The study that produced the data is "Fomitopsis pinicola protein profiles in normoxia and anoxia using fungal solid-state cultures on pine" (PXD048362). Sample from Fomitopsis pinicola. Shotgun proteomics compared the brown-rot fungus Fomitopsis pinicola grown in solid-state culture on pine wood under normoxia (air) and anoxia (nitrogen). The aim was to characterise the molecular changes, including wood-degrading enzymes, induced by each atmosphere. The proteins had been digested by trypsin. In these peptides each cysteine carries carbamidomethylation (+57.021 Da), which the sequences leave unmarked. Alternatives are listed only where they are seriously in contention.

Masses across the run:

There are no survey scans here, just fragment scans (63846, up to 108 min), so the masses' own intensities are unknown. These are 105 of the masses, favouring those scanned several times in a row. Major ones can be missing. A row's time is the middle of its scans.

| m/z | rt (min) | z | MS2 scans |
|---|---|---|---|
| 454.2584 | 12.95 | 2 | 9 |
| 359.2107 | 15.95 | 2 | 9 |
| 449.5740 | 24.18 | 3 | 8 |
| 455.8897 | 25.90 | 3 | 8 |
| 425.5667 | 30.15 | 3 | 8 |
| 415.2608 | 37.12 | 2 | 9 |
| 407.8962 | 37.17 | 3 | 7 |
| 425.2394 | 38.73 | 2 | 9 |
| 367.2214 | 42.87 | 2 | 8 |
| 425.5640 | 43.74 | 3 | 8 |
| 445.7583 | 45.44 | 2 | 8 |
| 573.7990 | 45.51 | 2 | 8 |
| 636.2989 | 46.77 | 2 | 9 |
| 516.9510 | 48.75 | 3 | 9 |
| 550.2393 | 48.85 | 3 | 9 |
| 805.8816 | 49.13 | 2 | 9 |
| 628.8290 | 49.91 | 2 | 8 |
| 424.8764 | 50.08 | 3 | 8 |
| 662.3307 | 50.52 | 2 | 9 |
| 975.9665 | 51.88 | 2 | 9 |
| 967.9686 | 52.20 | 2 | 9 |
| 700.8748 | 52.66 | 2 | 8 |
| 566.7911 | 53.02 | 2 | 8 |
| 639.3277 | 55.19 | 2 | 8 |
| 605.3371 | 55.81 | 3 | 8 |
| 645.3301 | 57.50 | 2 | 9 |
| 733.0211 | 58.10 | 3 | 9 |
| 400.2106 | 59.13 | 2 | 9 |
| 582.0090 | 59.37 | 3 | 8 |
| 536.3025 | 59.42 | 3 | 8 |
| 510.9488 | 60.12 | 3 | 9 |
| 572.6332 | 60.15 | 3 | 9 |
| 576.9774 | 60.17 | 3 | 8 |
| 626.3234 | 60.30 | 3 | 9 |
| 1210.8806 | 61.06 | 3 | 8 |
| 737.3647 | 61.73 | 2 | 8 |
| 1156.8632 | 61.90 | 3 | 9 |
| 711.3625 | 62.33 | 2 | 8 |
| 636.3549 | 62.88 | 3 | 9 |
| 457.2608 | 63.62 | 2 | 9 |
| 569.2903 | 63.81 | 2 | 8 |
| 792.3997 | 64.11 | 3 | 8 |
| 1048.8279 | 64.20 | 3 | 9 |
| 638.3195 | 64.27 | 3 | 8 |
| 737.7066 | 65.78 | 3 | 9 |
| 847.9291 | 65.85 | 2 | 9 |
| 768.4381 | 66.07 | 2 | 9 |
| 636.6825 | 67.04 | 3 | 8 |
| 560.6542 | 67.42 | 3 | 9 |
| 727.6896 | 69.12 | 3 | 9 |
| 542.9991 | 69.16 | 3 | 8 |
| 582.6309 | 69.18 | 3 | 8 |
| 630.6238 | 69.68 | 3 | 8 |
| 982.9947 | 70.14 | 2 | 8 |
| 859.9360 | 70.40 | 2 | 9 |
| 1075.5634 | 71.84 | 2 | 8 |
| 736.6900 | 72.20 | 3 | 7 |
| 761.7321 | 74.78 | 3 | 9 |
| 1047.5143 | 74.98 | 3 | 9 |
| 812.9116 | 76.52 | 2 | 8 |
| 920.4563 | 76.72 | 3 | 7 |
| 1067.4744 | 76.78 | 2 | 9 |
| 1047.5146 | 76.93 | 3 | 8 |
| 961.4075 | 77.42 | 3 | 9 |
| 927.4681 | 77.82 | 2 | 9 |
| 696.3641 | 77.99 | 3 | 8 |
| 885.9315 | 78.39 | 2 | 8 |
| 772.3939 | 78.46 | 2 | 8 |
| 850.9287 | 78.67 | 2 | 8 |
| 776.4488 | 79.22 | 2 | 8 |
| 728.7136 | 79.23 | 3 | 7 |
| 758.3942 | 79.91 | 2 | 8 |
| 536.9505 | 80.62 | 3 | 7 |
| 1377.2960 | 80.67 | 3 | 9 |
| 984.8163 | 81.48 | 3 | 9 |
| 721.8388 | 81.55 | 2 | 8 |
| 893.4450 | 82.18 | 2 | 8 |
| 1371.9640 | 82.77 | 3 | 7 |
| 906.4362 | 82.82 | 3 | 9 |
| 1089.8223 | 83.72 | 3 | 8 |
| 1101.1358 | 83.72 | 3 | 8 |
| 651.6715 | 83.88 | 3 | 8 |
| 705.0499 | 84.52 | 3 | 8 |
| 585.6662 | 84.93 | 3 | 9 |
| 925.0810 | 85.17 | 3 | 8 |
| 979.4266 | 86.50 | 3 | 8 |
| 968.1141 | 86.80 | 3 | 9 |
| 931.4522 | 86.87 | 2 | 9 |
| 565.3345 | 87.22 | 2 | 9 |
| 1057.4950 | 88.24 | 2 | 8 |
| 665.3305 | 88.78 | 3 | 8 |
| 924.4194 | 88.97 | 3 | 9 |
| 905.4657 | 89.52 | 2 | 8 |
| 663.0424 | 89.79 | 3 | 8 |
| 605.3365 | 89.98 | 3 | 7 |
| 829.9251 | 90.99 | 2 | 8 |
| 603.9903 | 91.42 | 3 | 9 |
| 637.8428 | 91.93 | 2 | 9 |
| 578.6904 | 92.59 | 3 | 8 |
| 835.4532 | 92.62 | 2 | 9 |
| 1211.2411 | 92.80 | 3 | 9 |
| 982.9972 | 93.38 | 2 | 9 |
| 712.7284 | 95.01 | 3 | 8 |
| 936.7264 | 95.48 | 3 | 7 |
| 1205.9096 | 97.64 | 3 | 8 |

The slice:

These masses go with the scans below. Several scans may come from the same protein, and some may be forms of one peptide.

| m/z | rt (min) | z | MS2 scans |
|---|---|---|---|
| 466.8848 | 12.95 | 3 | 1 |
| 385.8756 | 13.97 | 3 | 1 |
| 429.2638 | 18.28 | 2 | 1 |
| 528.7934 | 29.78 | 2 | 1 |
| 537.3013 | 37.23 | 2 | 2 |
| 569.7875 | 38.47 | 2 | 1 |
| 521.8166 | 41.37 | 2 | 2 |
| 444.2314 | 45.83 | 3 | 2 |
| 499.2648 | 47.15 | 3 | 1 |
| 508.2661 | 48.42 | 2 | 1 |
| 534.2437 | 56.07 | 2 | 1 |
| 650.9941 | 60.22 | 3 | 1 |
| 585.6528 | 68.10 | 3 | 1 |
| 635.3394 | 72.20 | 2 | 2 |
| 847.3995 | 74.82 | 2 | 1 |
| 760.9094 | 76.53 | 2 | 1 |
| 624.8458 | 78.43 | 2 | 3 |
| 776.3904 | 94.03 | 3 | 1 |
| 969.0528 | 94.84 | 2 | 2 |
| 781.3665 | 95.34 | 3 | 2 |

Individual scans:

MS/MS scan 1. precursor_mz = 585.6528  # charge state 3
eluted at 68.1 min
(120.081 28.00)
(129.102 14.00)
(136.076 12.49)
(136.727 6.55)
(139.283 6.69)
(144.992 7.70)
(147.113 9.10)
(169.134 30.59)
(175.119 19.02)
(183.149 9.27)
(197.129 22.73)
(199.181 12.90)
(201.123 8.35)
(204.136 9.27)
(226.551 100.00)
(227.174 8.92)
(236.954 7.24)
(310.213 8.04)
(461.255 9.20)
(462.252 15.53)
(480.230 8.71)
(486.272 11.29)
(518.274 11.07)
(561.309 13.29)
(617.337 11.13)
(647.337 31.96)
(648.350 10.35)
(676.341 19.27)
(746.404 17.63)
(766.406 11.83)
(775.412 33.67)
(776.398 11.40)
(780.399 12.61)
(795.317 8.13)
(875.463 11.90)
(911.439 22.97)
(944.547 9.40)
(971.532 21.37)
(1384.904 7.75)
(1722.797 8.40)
What each peak is:
y1+	175.119
y3+	462.252
y4+	561.309
y5+	676.341
y6+	775.412
y8+	971.532
y8++	486.272
b8-H2O+	766.406
a2+	201.123
First choice: EVGKDVGVPVVDVWTR
Match confidence: 0.90
Lower-ranked matches: none in contention
Source protein: SGNH hydrolase-type esterase domain-containing protein (FOMPIDRAFT_124787, S8FIW6, Fomitopsis schrenkii)

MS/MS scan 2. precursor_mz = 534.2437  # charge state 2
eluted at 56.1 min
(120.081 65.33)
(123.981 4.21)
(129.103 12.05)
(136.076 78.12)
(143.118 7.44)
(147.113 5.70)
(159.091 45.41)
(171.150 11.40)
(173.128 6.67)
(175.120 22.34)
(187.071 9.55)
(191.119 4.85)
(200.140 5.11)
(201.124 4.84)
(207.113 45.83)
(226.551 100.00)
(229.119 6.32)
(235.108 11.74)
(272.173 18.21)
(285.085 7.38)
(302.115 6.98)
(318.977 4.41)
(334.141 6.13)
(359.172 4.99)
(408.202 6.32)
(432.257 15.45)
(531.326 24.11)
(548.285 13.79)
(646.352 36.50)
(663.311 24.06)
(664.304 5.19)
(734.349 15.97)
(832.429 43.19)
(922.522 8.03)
What each peak is:
y1+	175.120
y2+	272.173
y4+	548.285
y5+	663.311
y6+	734.349
b2+	187.071
b3+	334.141
imm F	120.081
First choice: ADFADFEPR
Match confidence: 0.99
Lower-ranked matches: none in contention
Source protein: FAD/NAD-binding domain-containing protein (FOMPIDRAFT_143890, S8F528, Fomitopsis schrenkii)

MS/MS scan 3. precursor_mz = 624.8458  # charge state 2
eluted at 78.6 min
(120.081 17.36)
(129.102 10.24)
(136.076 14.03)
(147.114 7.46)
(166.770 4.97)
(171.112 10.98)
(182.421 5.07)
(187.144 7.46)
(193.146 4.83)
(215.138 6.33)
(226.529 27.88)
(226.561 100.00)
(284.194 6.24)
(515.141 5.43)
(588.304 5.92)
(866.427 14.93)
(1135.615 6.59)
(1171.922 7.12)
What each peak is:
y1+	147.114
y8+	866.427
y11+	1135.615
b2+	171.112
b3+	284.194
y1-H2O+	129.102
imm F	120.081
First choice: IGLVDDAFALSK
Match confidence: 0.90
Lower-ranked matches: none in contention
Source protein: Aminopeptidase (FOMPIDRAFT_1169421, S8DMV1, Fomitopsis schrenkii)

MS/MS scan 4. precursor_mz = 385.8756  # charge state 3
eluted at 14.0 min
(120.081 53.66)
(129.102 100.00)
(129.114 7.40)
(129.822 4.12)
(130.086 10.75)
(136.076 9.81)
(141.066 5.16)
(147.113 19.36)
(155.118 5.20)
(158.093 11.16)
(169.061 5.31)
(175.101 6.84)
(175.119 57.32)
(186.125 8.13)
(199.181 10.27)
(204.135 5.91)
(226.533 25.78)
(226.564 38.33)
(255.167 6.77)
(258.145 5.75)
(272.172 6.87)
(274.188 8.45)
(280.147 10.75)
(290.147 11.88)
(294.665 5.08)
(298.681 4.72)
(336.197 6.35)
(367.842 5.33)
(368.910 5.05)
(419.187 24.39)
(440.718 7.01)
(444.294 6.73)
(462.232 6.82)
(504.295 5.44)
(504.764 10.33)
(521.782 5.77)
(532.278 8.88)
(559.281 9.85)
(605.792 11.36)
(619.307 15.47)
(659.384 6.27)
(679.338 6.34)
What each peak is:
y1+	175.119
y2+	290.147
y3+	419.187
y4+	532.278
y5+	619.307
y1-NH3+	158.093
imm R	129.114
First choice: KHSALSIEDR
Match confidence: 0.99
Lower-ranked matches: none in contention
Source protein: Aminopeptidase (FOMPIDRAFT_1169421, S8DMV1, Fomitopsis schrenkii)

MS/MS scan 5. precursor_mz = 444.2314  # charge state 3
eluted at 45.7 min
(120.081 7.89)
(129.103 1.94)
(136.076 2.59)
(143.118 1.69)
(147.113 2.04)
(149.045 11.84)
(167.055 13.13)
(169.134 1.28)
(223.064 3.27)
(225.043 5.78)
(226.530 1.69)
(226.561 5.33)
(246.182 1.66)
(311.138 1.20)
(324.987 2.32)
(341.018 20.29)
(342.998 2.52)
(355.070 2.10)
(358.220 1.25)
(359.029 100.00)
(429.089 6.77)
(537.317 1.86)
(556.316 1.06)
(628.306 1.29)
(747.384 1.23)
What each peak is:
y1+	147.113
y2+	246.182
y4+	556.316
b6+	628.306
y1-H2O+	129.103
a2+	143.118
imm F	120.081
imm Y	136.076
First choice: AVREDGFFYVK
Match confidence: 0.90
Lower-ranked matches: none in contention
Source protein: Fe2OG dioxygenase domain-containing protein (FOMPIDRAFT_1111223, S8FWI8, Fomitopsis schrenkii)

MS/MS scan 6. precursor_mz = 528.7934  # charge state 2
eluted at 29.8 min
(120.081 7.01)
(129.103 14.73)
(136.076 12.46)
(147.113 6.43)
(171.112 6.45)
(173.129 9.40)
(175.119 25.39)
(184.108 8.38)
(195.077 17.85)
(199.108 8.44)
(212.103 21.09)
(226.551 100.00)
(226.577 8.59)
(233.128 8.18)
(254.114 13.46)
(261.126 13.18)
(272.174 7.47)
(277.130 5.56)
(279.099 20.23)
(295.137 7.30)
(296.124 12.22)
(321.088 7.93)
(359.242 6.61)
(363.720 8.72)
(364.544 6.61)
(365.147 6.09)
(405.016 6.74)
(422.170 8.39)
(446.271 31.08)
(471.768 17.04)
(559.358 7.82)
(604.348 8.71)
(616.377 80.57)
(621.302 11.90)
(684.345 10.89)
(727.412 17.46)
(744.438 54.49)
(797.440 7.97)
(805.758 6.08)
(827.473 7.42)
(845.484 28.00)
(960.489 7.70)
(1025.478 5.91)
What each peak is:
y1+	175.119
y3+	359.242
y4+	446.271
y5+	559.358
y6+	616.377
y7+	744.438
y8+	845.484
y9++	471.768
b2+	212.103
y7-NH3+	727.412
y7-H2O++	363.720
y8-H2O+	827.473
b2-NH3+	195.077
b3-H2O+	295.137
b3-NH3+	296.124
a2+	184.108
GI internal	171.112
PT internal	199.108
First choice: NPTQGISALR
Match confidence: 0.99
Lower-ranked matches: none in contention
Source protein: Aminopeptidase (FOMPIDRAFT_1169421, S8DMV1, Fomitopsis schrenkii)

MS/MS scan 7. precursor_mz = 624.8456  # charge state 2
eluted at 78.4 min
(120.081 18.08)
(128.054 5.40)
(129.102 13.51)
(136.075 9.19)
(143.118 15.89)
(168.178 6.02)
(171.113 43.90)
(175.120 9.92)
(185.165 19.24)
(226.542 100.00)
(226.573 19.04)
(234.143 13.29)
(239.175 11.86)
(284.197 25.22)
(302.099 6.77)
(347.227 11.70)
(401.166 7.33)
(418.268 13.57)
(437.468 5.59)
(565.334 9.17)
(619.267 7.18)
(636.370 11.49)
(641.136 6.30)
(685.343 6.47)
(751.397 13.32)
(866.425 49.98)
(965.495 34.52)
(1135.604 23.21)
Same precursor as scan 3 and at about the same time. Recurring here: scan 3's b2+, b3+, y8+ and y11+.
What each peak is:
y2+	234.143
y3+	347.227
y4+	418.268
y5+	565.334
y6+	636.370
y7+	751.397
y8+	866.425
y9+	965.495
y11+	1135.604
b2+	171.113
b3+	284.197
y1-H2O+	129.102
a2+	143.118
DDA internal	302.099
VDDA internal	401.166
imm F	120.081
First choice: IGLVDDAFALSK
Match confidence: 0.99
Lower-ranked matches: none in contention
Source protein: Aminopeptidase (FOMPIDRAFT_1169421, S8DMV1, Fomitopsis schrenkii)

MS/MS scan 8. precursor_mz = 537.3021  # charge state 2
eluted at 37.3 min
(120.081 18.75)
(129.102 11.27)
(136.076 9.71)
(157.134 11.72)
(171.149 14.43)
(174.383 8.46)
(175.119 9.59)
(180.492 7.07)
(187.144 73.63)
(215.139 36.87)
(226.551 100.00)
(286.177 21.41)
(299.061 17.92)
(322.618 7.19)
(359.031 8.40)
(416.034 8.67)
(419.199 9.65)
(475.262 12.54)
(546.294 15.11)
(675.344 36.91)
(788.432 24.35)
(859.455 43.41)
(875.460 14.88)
What each peak is:
y1+	175.119
y5+	475.262
y6+	546.294
y7+	675.344
y8+	788.432
y9+	859.455
b2+	215.139
b3+	286.177
a2+	187.144
First choice: TLAIEAAASAR
Match confidence: 0.99
Lower-ranked matches: none in contention
Source protein: Aminopeptidase (FOMPIDRAFT_1169421, S8DMV1, Fomitopsis schrenkii)

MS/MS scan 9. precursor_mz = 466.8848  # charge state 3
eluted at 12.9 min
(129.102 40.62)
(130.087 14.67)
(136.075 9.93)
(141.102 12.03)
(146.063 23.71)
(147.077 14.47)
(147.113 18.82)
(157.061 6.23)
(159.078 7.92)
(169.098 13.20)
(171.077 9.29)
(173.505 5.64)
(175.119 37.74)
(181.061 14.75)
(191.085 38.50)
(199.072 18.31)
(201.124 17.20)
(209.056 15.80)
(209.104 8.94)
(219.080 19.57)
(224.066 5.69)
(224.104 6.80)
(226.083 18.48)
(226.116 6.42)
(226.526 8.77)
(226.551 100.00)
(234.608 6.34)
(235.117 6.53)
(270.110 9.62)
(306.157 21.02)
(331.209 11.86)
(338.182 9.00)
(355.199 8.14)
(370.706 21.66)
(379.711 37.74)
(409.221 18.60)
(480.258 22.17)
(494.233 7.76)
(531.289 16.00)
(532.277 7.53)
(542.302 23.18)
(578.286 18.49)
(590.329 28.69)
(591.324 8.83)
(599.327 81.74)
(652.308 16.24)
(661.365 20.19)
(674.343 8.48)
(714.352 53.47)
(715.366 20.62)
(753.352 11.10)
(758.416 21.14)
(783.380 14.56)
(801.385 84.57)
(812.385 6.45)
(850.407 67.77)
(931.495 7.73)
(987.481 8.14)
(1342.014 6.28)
What each peak is:
y1+	175.119
y2+	338.182
y3+	409.221
y4+	480.258
y6+	652.308
y7+	753.352
y8+	850.407
y9++	494.233
y11++	578.286
b2-H2O+	226.083
PAH internal	306.157
imm Y	136.075
First choice: ENPAHPTGDAAYR
Match confidence: 0.99
Lower-ranked matches: none in contention
Source protein: FAD/NAD-binding domain-containing protein (FOMPIDRAFT_143890, S8F528, Fomitopsis schrenkii)
Probably mixed in: MSDGPNGVR, charge 2, m/z 466.72; its peaks: b2+ 219.080, y3+ 331.209, y5+ 542.302, y6+ 599.327, y7+ 714.352, y8+ 801.385

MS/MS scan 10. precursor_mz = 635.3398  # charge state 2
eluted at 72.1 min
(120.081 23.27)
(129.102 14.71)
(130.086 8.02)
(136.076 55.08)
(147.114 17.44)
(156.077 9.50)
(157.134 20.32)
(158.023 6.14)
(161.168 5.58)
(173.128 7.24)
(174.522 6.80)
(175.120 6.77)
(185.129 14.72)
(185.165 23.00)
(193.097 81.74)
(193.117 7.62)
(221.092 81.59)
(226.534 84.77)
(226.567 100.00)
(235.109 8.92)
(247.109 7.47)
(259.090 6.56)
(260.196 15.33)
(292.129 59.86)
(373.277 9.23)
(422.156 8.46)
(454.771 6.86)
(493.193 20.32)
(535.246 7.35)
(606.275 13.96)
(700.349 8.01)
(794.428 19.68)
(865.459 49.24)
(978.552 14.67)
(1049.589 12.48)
What each peak is:
y1+	147.114
y2+	260.196
y3+	373.277
y6+	794.428
y7+	865.459
y8+	978.552
y9+	1049.589
b2+	221.092
b3+	292.129
y1-H2O+	129.102
y1-NH3+	130.086
a2+	193.097
AL-CO internal	157.134
AL internal	185.129
YA internal	235.109
EE internal	259.090
YEE internal	422.156
AYEE internal	493.193
imm Y	136.076
First choice: GYALAYEEILK
Match confidence: 0.99
Lower-ranked matches: none in contention
Source protein: SGNH hydrolase-type esterase domain-containing protein (FOMPIDRAFT_124787, S8FIW6, Fomitopsis schrenkii)

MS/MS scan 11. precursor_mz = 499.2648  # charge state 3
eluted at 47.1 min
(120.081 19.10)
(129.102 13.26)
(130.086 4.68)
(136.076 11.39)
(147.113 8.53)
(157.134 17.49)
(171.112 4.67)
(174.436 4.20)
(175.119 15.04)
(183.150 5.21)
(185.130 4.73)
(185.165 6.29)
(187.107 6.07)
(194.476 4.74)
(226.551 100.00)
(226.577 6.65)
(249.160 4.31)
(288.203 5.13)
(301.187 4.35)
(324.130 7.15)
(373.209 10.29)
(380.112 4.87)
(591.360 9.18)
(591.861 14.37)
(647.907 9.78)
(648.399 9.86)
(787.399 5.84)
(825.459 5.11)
What each peak is:
y1+	147.113
y3+	373.209
y3++	187.107
y7+	825.459
b2+	185.130
y1-H2O+	129.102
y1-NH3+	130.086
a2+	157.134
GEH internal	324.130
imm Y	136.076
First choice: AIGEHYPELLPEK
Match confidence: 0.65
Lower-ranked matches: none in contention
Source protein: SGNH hydrolase-type esterase domain-containing protein (FOMPIDRAFT_124787, S8FIW6, Fomitopsis schrenkii), if the peptide is right

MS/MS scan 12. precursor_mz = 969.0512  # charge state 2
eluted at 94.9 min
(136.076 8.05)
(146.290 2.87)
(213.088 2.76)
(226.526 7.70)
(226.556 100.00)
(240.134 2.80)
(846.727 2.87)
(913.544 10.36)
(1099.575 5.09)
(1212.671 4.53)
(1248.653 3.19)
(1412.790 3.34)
What each peak is:
y8+	913.544
y11+	1212.671
y13+	1412.790
First choice: ATIPAASLLADPELQSLVK
Match confidence: 0.60
Lower-ranked matches: none in contention
Source protein: FAD/NAD-binding domain-containing protein (FOMPIDRAFT_143890, S8F528, Fomitopsis schrenkii), if the peptide is right

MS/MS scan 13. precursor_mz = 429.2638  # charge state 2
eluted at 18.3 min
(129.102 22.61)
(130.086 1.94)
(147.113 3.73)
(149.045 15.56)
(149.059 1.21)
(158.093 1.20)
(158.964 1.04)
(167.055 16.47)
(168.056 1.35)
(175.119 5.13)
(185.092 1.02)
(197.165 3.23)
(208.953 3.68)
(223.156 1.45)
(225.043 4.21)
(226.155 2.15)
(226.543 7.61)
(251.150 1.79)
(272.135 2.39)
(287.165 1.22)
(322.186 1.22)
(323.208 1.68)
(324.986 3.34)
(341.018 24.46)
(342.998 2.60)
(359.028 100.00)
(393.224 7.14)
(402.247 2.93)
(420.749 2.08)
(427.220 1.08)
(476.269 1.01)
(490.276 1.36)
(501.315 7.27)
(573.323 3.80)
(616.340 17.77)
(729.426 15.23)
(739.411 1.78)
What each peak is:
y1+	175.119
y3+	402.247
y4+	501.315
y5+	616.340
y6+	729.426
y1-NH3+	158.093
y2-NH3+	272.135
p-NH3++	420.749
First choice: KLDVINR
Match confidence: 0.99
Lower-ranked matches: none in contention
Source protein: SGNH hydrolase-type esterase domain-containing protein (FOMPIDRAFT_124787, S8FIW6, Fomitopsis schrenkii)
Probably mixed in: HLAAPPKPSIEK, charge 3, m/z 429.92; its peaks: y1+ 147.113, b2+ 251.150, b3+ 322.186, b4+ 393.224, y4+ 476.269, b5+ 490.276, y5+ 573.323

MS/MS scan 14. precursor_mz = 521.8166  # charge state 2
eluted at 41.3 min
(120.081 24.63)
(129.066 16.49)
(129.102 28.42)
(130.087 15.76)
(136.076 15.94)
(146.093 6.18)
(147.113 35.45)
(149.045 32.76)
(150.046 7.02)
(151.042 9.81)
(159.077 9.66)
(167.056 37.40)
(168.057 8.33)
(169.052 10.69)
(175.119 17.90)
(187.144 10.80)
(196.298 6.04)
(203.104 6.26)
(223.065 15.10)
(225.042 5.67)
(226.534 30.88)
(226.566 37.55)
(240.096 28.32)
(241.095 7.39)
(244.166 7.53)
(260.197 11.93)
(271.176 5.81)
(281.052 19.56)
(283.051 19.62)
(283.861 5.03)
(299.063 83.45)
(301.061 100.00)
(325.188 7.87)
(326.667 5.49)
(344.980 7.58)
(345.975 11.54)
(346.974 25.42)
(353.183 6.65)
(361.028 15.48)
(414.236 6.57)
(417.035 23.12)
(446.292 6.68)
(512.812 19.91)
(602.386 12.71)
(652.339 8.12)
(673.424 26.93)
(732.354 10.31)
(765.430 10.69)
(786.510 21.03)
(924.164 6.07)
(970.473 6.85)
What each peak is:
y1+	147.113
y2+	260.197
y5+	602.386
y6+	673.424
y7+	786.510
y1-H2O+	129.102
y1-NH3+	130.087
b2-NH3+	240.096
b3-NH3+	353.183
b6-H2O+	652.339
b7-H2O+	765.430
p-H2O++	512.812
LAQT internal	414.236
First choice: QQLAQTLLK
Match confidence: 0.99
Lower-ranked matches: none in contention
Source protein: Fe2OG dioxygenase domain-containing protein (FOMPIDRAFT_1111223, S8FWI8, Fomitopsis schrenkii)

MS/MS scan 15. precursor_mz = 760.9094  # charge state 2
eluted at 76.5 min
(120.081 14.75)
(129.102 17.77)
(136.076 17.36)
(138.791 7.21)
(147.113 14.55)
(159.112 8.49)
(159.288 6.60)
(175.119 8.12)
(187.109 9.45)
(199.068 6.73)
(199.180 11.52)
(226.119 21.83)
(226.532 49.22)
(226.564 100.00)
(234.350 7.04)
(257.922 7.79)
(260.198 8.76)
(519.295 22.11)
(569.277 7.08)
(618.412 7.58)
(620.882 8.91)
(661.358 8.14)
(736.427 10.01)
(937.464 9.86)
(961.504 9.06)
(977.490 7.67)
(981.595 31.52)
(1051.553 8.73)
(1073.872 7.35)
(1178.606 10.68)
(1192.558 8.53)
What each peak is:
y1+	147.113
y4+	519.295
y6+	661.358
y8+	937.464
y10+	1178.606
b3-H2O+	226.119
a2+	129.102
imm F	120.081
First choice: GVSVQLFEAAPQFK
Match confidence: 0.90
Lower-ranked matches: none in contention
Source protein: FAD/NAD-binding domain-containing protein (FOMPIDRAFT_151478, S8FJK7, Fomitopsis schrenkii)

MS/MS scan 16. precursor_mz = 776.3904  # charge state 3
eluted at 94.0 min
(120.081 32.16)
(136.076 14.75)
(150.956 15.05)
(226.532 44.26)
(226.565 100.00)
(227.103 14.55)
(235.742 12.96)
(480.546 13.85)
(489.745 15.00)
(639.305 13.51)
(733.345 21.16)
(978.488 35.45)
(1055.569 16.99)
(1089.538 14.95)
What each peak is:
y5+	639.305
y8+	978.488
y8++	489.745
b9+	1089.538
imm F	120.081
First choice: QEHPQIIQDFLPEIEEFSK
Match confidence: 0.60
Lower-ranked matches: none in contention
Source protein: Fe2OG dioxygenase domain-containing protein (FOMPIDRAFT_1111223, S8FWI8, Fomitopsis schrenkii), if the peptide is right

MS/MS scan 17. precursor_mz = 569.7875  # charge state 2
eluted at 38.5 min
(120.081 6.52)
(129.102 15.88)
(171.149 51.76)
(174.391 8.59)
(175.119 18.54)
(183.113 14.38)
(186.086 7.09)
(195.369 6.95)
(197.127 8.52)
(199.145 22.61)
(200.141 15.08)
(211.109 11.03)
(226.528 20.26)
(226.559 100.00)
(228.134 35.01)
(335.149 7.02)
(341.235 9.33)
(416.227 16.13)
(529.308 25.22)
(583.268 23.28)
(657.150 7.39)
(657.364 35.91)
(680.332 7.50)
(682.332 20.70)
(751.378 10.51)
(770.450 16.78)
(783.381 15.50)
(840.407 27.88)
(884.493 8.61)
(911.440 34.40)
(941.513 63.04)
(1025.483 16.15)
What each peak is:
y1+	175.119
y2+	335.149
y4+	583.268
y5+	682.332
y6+	783.381
y7+	840.407
y8+	911.440
y9+	1025.483
b2+	228.134
b2-NH3+	211.109
a2+	200.141
imm F	120.081
First choice: LNAGTVTFCR
Match confidence: 0.99
Lower-ranked matches: none in contention
Source protein: Aminopeptidase (FOMPIDRAFT_1169421, S8DMV1, Fomitopsis schrenkii)
Probably mixed in: VVGNIQLSPGR, charge 2, m/z 570.33; its peaks: b2+ 199.145, y4+ 416.227, y5+ 529.308, y6+ 657.364, y7+ 770.450, y8+ 884.493, y9+ 941.513

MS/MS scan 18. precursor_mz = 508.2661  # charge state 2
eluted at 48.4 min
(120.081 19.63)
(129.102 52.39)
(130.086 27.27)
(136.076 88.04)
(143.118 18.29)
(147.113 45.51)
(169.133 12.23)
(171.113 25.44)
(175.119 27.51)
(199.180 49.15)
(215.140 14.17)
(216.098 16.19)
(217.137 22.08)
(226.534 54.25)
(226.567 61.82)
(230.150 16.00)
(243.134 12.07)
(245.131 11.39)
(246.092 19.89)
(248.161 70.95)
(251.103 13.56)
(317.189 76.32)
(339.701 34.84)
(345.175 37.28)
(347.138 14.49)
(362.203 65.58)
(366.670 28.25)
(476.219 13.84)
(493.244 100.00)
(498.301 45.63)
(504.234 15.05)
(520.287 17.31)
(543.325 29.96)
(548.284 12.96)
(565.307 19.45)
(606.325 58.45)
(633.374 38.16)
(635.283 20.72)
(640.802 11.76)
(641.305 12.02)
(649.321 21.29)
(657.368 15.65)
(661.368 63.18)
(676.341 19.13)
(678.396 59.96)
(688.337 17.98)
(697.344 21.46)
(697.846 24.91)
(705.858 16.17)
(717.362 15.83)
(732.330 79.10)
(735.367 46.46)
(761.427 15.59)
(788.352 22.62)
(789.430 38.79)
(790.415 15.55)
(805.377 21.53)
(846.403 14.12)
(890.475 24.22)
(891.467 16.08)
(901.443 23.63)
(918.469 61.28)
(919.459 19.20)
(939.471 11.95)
What each peak is:
y1+	175.119
y4+	504.234
y5+	635.283
y6+	732.330
y6++	366.670
b2+	171.113
a2+	143.118
First choice: GLIPMEEAR
Match confidence: 0.85
Lower-ranked matches: none in contention
Source protein: FAD/NAD-binding domain-containing protein (FOMPIDRAFT_151478, S8FJK7, Fomitopsis schrenkii)

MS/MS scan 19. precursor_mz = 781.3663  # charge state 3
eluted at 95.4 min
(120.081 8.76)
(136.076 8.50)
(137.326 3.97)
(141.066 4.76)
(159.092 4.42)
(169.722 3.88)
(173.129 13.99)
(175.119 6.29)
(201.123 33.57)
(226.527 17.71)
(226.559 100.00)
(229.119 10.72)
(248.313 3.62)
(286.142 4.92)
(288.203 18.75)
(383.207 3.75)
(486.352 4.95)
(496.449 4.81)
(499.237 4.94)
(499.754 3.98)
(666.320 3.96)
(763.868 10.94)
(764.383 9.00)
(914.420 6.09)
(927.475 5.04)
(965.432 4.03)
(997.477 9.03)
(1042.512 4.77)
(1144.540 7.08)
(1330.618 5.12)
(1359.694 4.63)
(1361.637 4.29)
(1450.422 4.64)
What each peak is:
y1+	175.119
y2+	288.203
y8+	997.477
y8++	499.237
y9+	1144.540
y10+	1330.618
y12++	763.868
y14++	914.420
b2+	229.119
b3+	286.142
a2+	201.123
PVW internal	383.207
imm F	120.081
imm W	159.092
First choice: DIGTQWDPVWFHDINDDIR
Match confidence: 0.99
Lower-ranked matches: none in contention
Source protein: FAD/NAD-binding domain-containing protein (FOMPIDRAFT_151478, S8FJK7, Fomitopsis schrenkii)

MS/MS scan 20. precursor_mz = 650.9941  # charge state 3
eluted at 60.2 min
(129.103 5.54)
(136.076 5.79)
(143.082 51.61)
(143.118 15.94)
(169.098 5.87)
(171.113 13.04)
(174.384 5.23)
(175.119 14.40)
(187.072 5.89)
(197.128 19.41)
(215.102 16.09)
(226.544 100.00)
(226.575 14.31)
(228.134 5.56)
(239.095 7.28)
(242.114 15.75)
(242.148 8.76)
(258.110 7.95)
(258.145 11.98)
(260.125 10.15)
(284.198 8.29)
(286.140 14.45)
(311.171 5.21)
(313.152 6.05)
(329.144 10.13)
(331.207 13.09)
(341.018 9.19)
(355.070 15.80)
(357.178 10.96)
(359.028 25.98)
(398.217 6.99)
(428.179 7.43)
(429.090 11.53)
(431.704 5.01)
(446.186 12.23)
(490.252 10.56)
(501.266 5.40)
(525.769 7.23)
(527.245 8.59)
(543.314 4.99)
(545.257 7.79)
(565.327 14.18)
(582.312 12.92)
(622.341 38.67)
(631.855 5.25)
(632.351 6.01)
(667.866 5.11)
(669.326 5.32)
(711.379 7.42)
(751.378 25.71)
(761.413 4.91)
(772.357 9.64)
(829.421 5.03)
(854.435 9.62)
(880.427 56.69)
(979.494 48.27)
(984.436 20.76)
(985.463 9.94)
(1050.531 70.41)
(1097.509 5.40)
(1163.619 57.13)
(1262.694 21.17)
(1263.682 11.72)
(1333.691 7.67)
What each peak is:
y1+	175.119
y7+	772.357
y9+	984.436
y10+	1097.509
b2+	228.134
b12+	1333.691
b16-NH3++	880.427
First choice: LNQTIFHLPDGPDQEAR
Match confidence: 0.90
Lower-ranked matches: none in contention
Source protein: FAD/NAD-binding domain-containing protein (FOMPIDRAFT_143890, S8F528, Fomitopsis schrenkii)
Probably mixed in: AAVDATSAVLAVEEGPHGVR, charge 3, m/z 650.34; its peaks: b2+ 143.082, b3+ 242.148, y3+ 331.207, b4+ 357.178, y6+ 622.341, y7+ 751.378, y9+ 979.494, y10+ 1050.531, y11+ 1163.619

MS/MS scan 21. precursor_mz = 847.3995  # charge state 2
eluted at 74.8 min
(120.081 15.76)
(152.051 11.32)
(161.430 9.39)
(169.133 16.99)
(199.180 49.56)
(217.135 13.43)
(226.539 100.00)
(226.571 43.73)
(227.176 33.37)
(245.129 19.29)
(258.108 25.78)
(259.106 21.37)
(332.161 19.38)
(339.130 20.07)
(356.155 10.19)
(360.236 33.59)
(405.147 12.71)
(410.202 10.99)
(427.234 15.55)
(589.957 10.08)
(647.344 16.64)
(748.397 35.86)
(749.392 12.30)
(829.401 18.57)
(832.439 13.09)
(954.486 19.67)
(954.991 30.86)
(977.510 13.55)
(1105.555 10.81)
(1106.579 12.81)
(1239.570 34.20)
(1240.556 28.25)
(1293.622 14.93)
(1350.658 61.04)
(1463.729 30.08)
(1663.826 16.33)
What each peak is:
y10+	1239.570
b3+	259.106
b4+	356.155
b4-NH3+	339.130
imm F	120.081
First choice: SGNPVPTMEEWTFAK
Match confidence: 0.60
Lower-ranked matches: none in contention
Source protein: Fe2OG dioxygenase domain-containing protein (FOMPIDRAFT_1111223, S8FWI8, Fomitopsis schrenkii), if the peptide is right
Probably mixed in: ILGEAM(ox)PFSIIGSTEEVTTADGRK, charge 3, m/z 846.76; its peaks: b2+ 227.176, y3+ 360.236, y6+ 647.344, y7+ 748.397, y10+ 1105.555, y12+ 1293.622, y13+ 1350.658, y14+ 1463.729

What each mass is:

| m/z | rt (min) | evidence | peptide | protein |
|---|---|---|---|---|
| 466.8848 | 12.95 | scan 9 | ENPAHPTGDAAYR | FAD/NAD-binding domain-containing protein (S8F528) |
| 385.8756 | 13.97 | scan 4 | KHSALSIEDR | Aminopeptidase (S8DMV1) |
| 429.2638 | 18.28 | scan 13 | KLDVINR | SGNH hydrolase-type esterase domain-containing protein (S8FIW6) |
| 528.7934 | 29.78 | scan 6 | NPTQGISALR | Aminopeptidase (S8DMV1) |
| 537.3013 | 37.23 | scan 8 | TLAIEAAASAR | Aminopeptidase (S8DMV1) |
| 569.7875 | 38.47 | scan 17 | LNAGTVTFCR | Aminopeptidase (S8DMV1) |
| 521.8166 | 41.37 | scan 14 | QQLAQTLLK | Fe2OG dioxygenase domain-containing protein (S8FWI8) |
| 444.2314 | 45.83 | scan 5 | AVREDGFFYVK | Fe2OG dioxygenase domain-containing protein (S8FWI8) |
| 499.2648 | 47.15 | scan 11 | AIGEHYPELLPEK (uncertain) | SGNH hydrolase-type esterase domain-containing protein (S8FIW6), if the peptide is right |
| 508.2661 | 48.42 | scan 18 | GLIPMEEAR | FAD/NAD-binding domain-containing protein (S8FJK7) |
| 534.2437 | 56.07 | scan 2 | ADFADFEPR | FAD/NAD-binding domain-containing protein (S8F528) |
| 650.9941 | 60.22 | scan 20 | LNQTIFHLPDGPDQEAR | FAD/NAD-binding domain-containing protein (S8F528) |
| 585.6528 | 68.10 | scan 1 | EVGKDVGVPVVDVWTR | SGNH hydrolase-type esterase domain-containing protein (S8FIW6) |
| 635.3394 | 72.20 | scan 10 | GYALAYEEILK | SGNH hydrolase-type esterase domain-containing protein (S8FIW6) |
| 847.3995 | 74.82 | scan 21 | SGNPVPTMEEWTFAK (uncertain) | Fe2OG dioxygenase domain-containing protein (S8FWI8), if the peptide is right |
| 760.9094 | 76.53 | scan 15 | GVSVQLFEAAPQFK | FAD/NAD-binding domain-containing protein (S8FJK7) |
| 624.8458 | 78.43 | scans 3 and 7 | IGLVDDAFALSK | Aminopeptidase (S8DMV1) |
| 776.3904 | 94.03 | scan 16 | QEHPQIIQDFLPEIEEFSK (uncertain) | Fe2OG dioxygenase domain-containing protein (S8FWI8), if the peptide is right |
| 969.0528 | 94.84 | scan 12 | ATIPAASLLADPELQSLVK (uncertain) | FAD/NAD-binding domain-containing protein (S8F528), if the peptide is right |
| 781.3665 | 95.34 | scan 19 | DIGTQWDPVWFHDINDDIR | FAD/NAD-binding domain-containing protein (S8FJK7) |

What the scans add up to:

- Scans 1, 10 and 13: 3 peptides of SGNH hydrolase-type esterase domain-containing protein (FOMPIDRAFT_124787, S8FIW6, Fomitopsis schrenkii). These scans cover residues 37-43, 166-181 and 207-217 of its 241 residues. Scan 11 may belong here too.
- Scans 2, 9 and 20: 3 peptides of FAD/NAD-binding domain-containing protein (FOMPIDRAFT_143890, S8F528, Fomitopsis schrenkii). These scans cover residues 177-189, 259-267 and 364-380 of its 445 residues. Scan 12 may belong here too.
- Scans 3, 4, 6, 7, 8 and 17: 5 peptides of Aminopeptidase (FOMPIDRAFT_1169421, S8DMV1, Fomitopsis schrenkii). These scans cover residues 557-566, 584-605, 686-696 and 753-762 of its 897 residues.
- Scans 5 and 14: 2 peptides of Fe2OG dioxygenase domain-containing protein (FOMPIDRAFT_1111223, S8FWI8, Fomitopsis schrenkii). These scans cover residues 41-60 of its 381 residues. Scans 16 and 21 may belong here too.
- Scans 15, 18 and 19: 3 peptides of FAD/NAD-binding domain-containing protein (FOMPIDRAFT_151478, S8FJK7, Fomitopsis schrenkii). These scans cover residues 33-46, 197-205 and 399-417 of its 430 residues.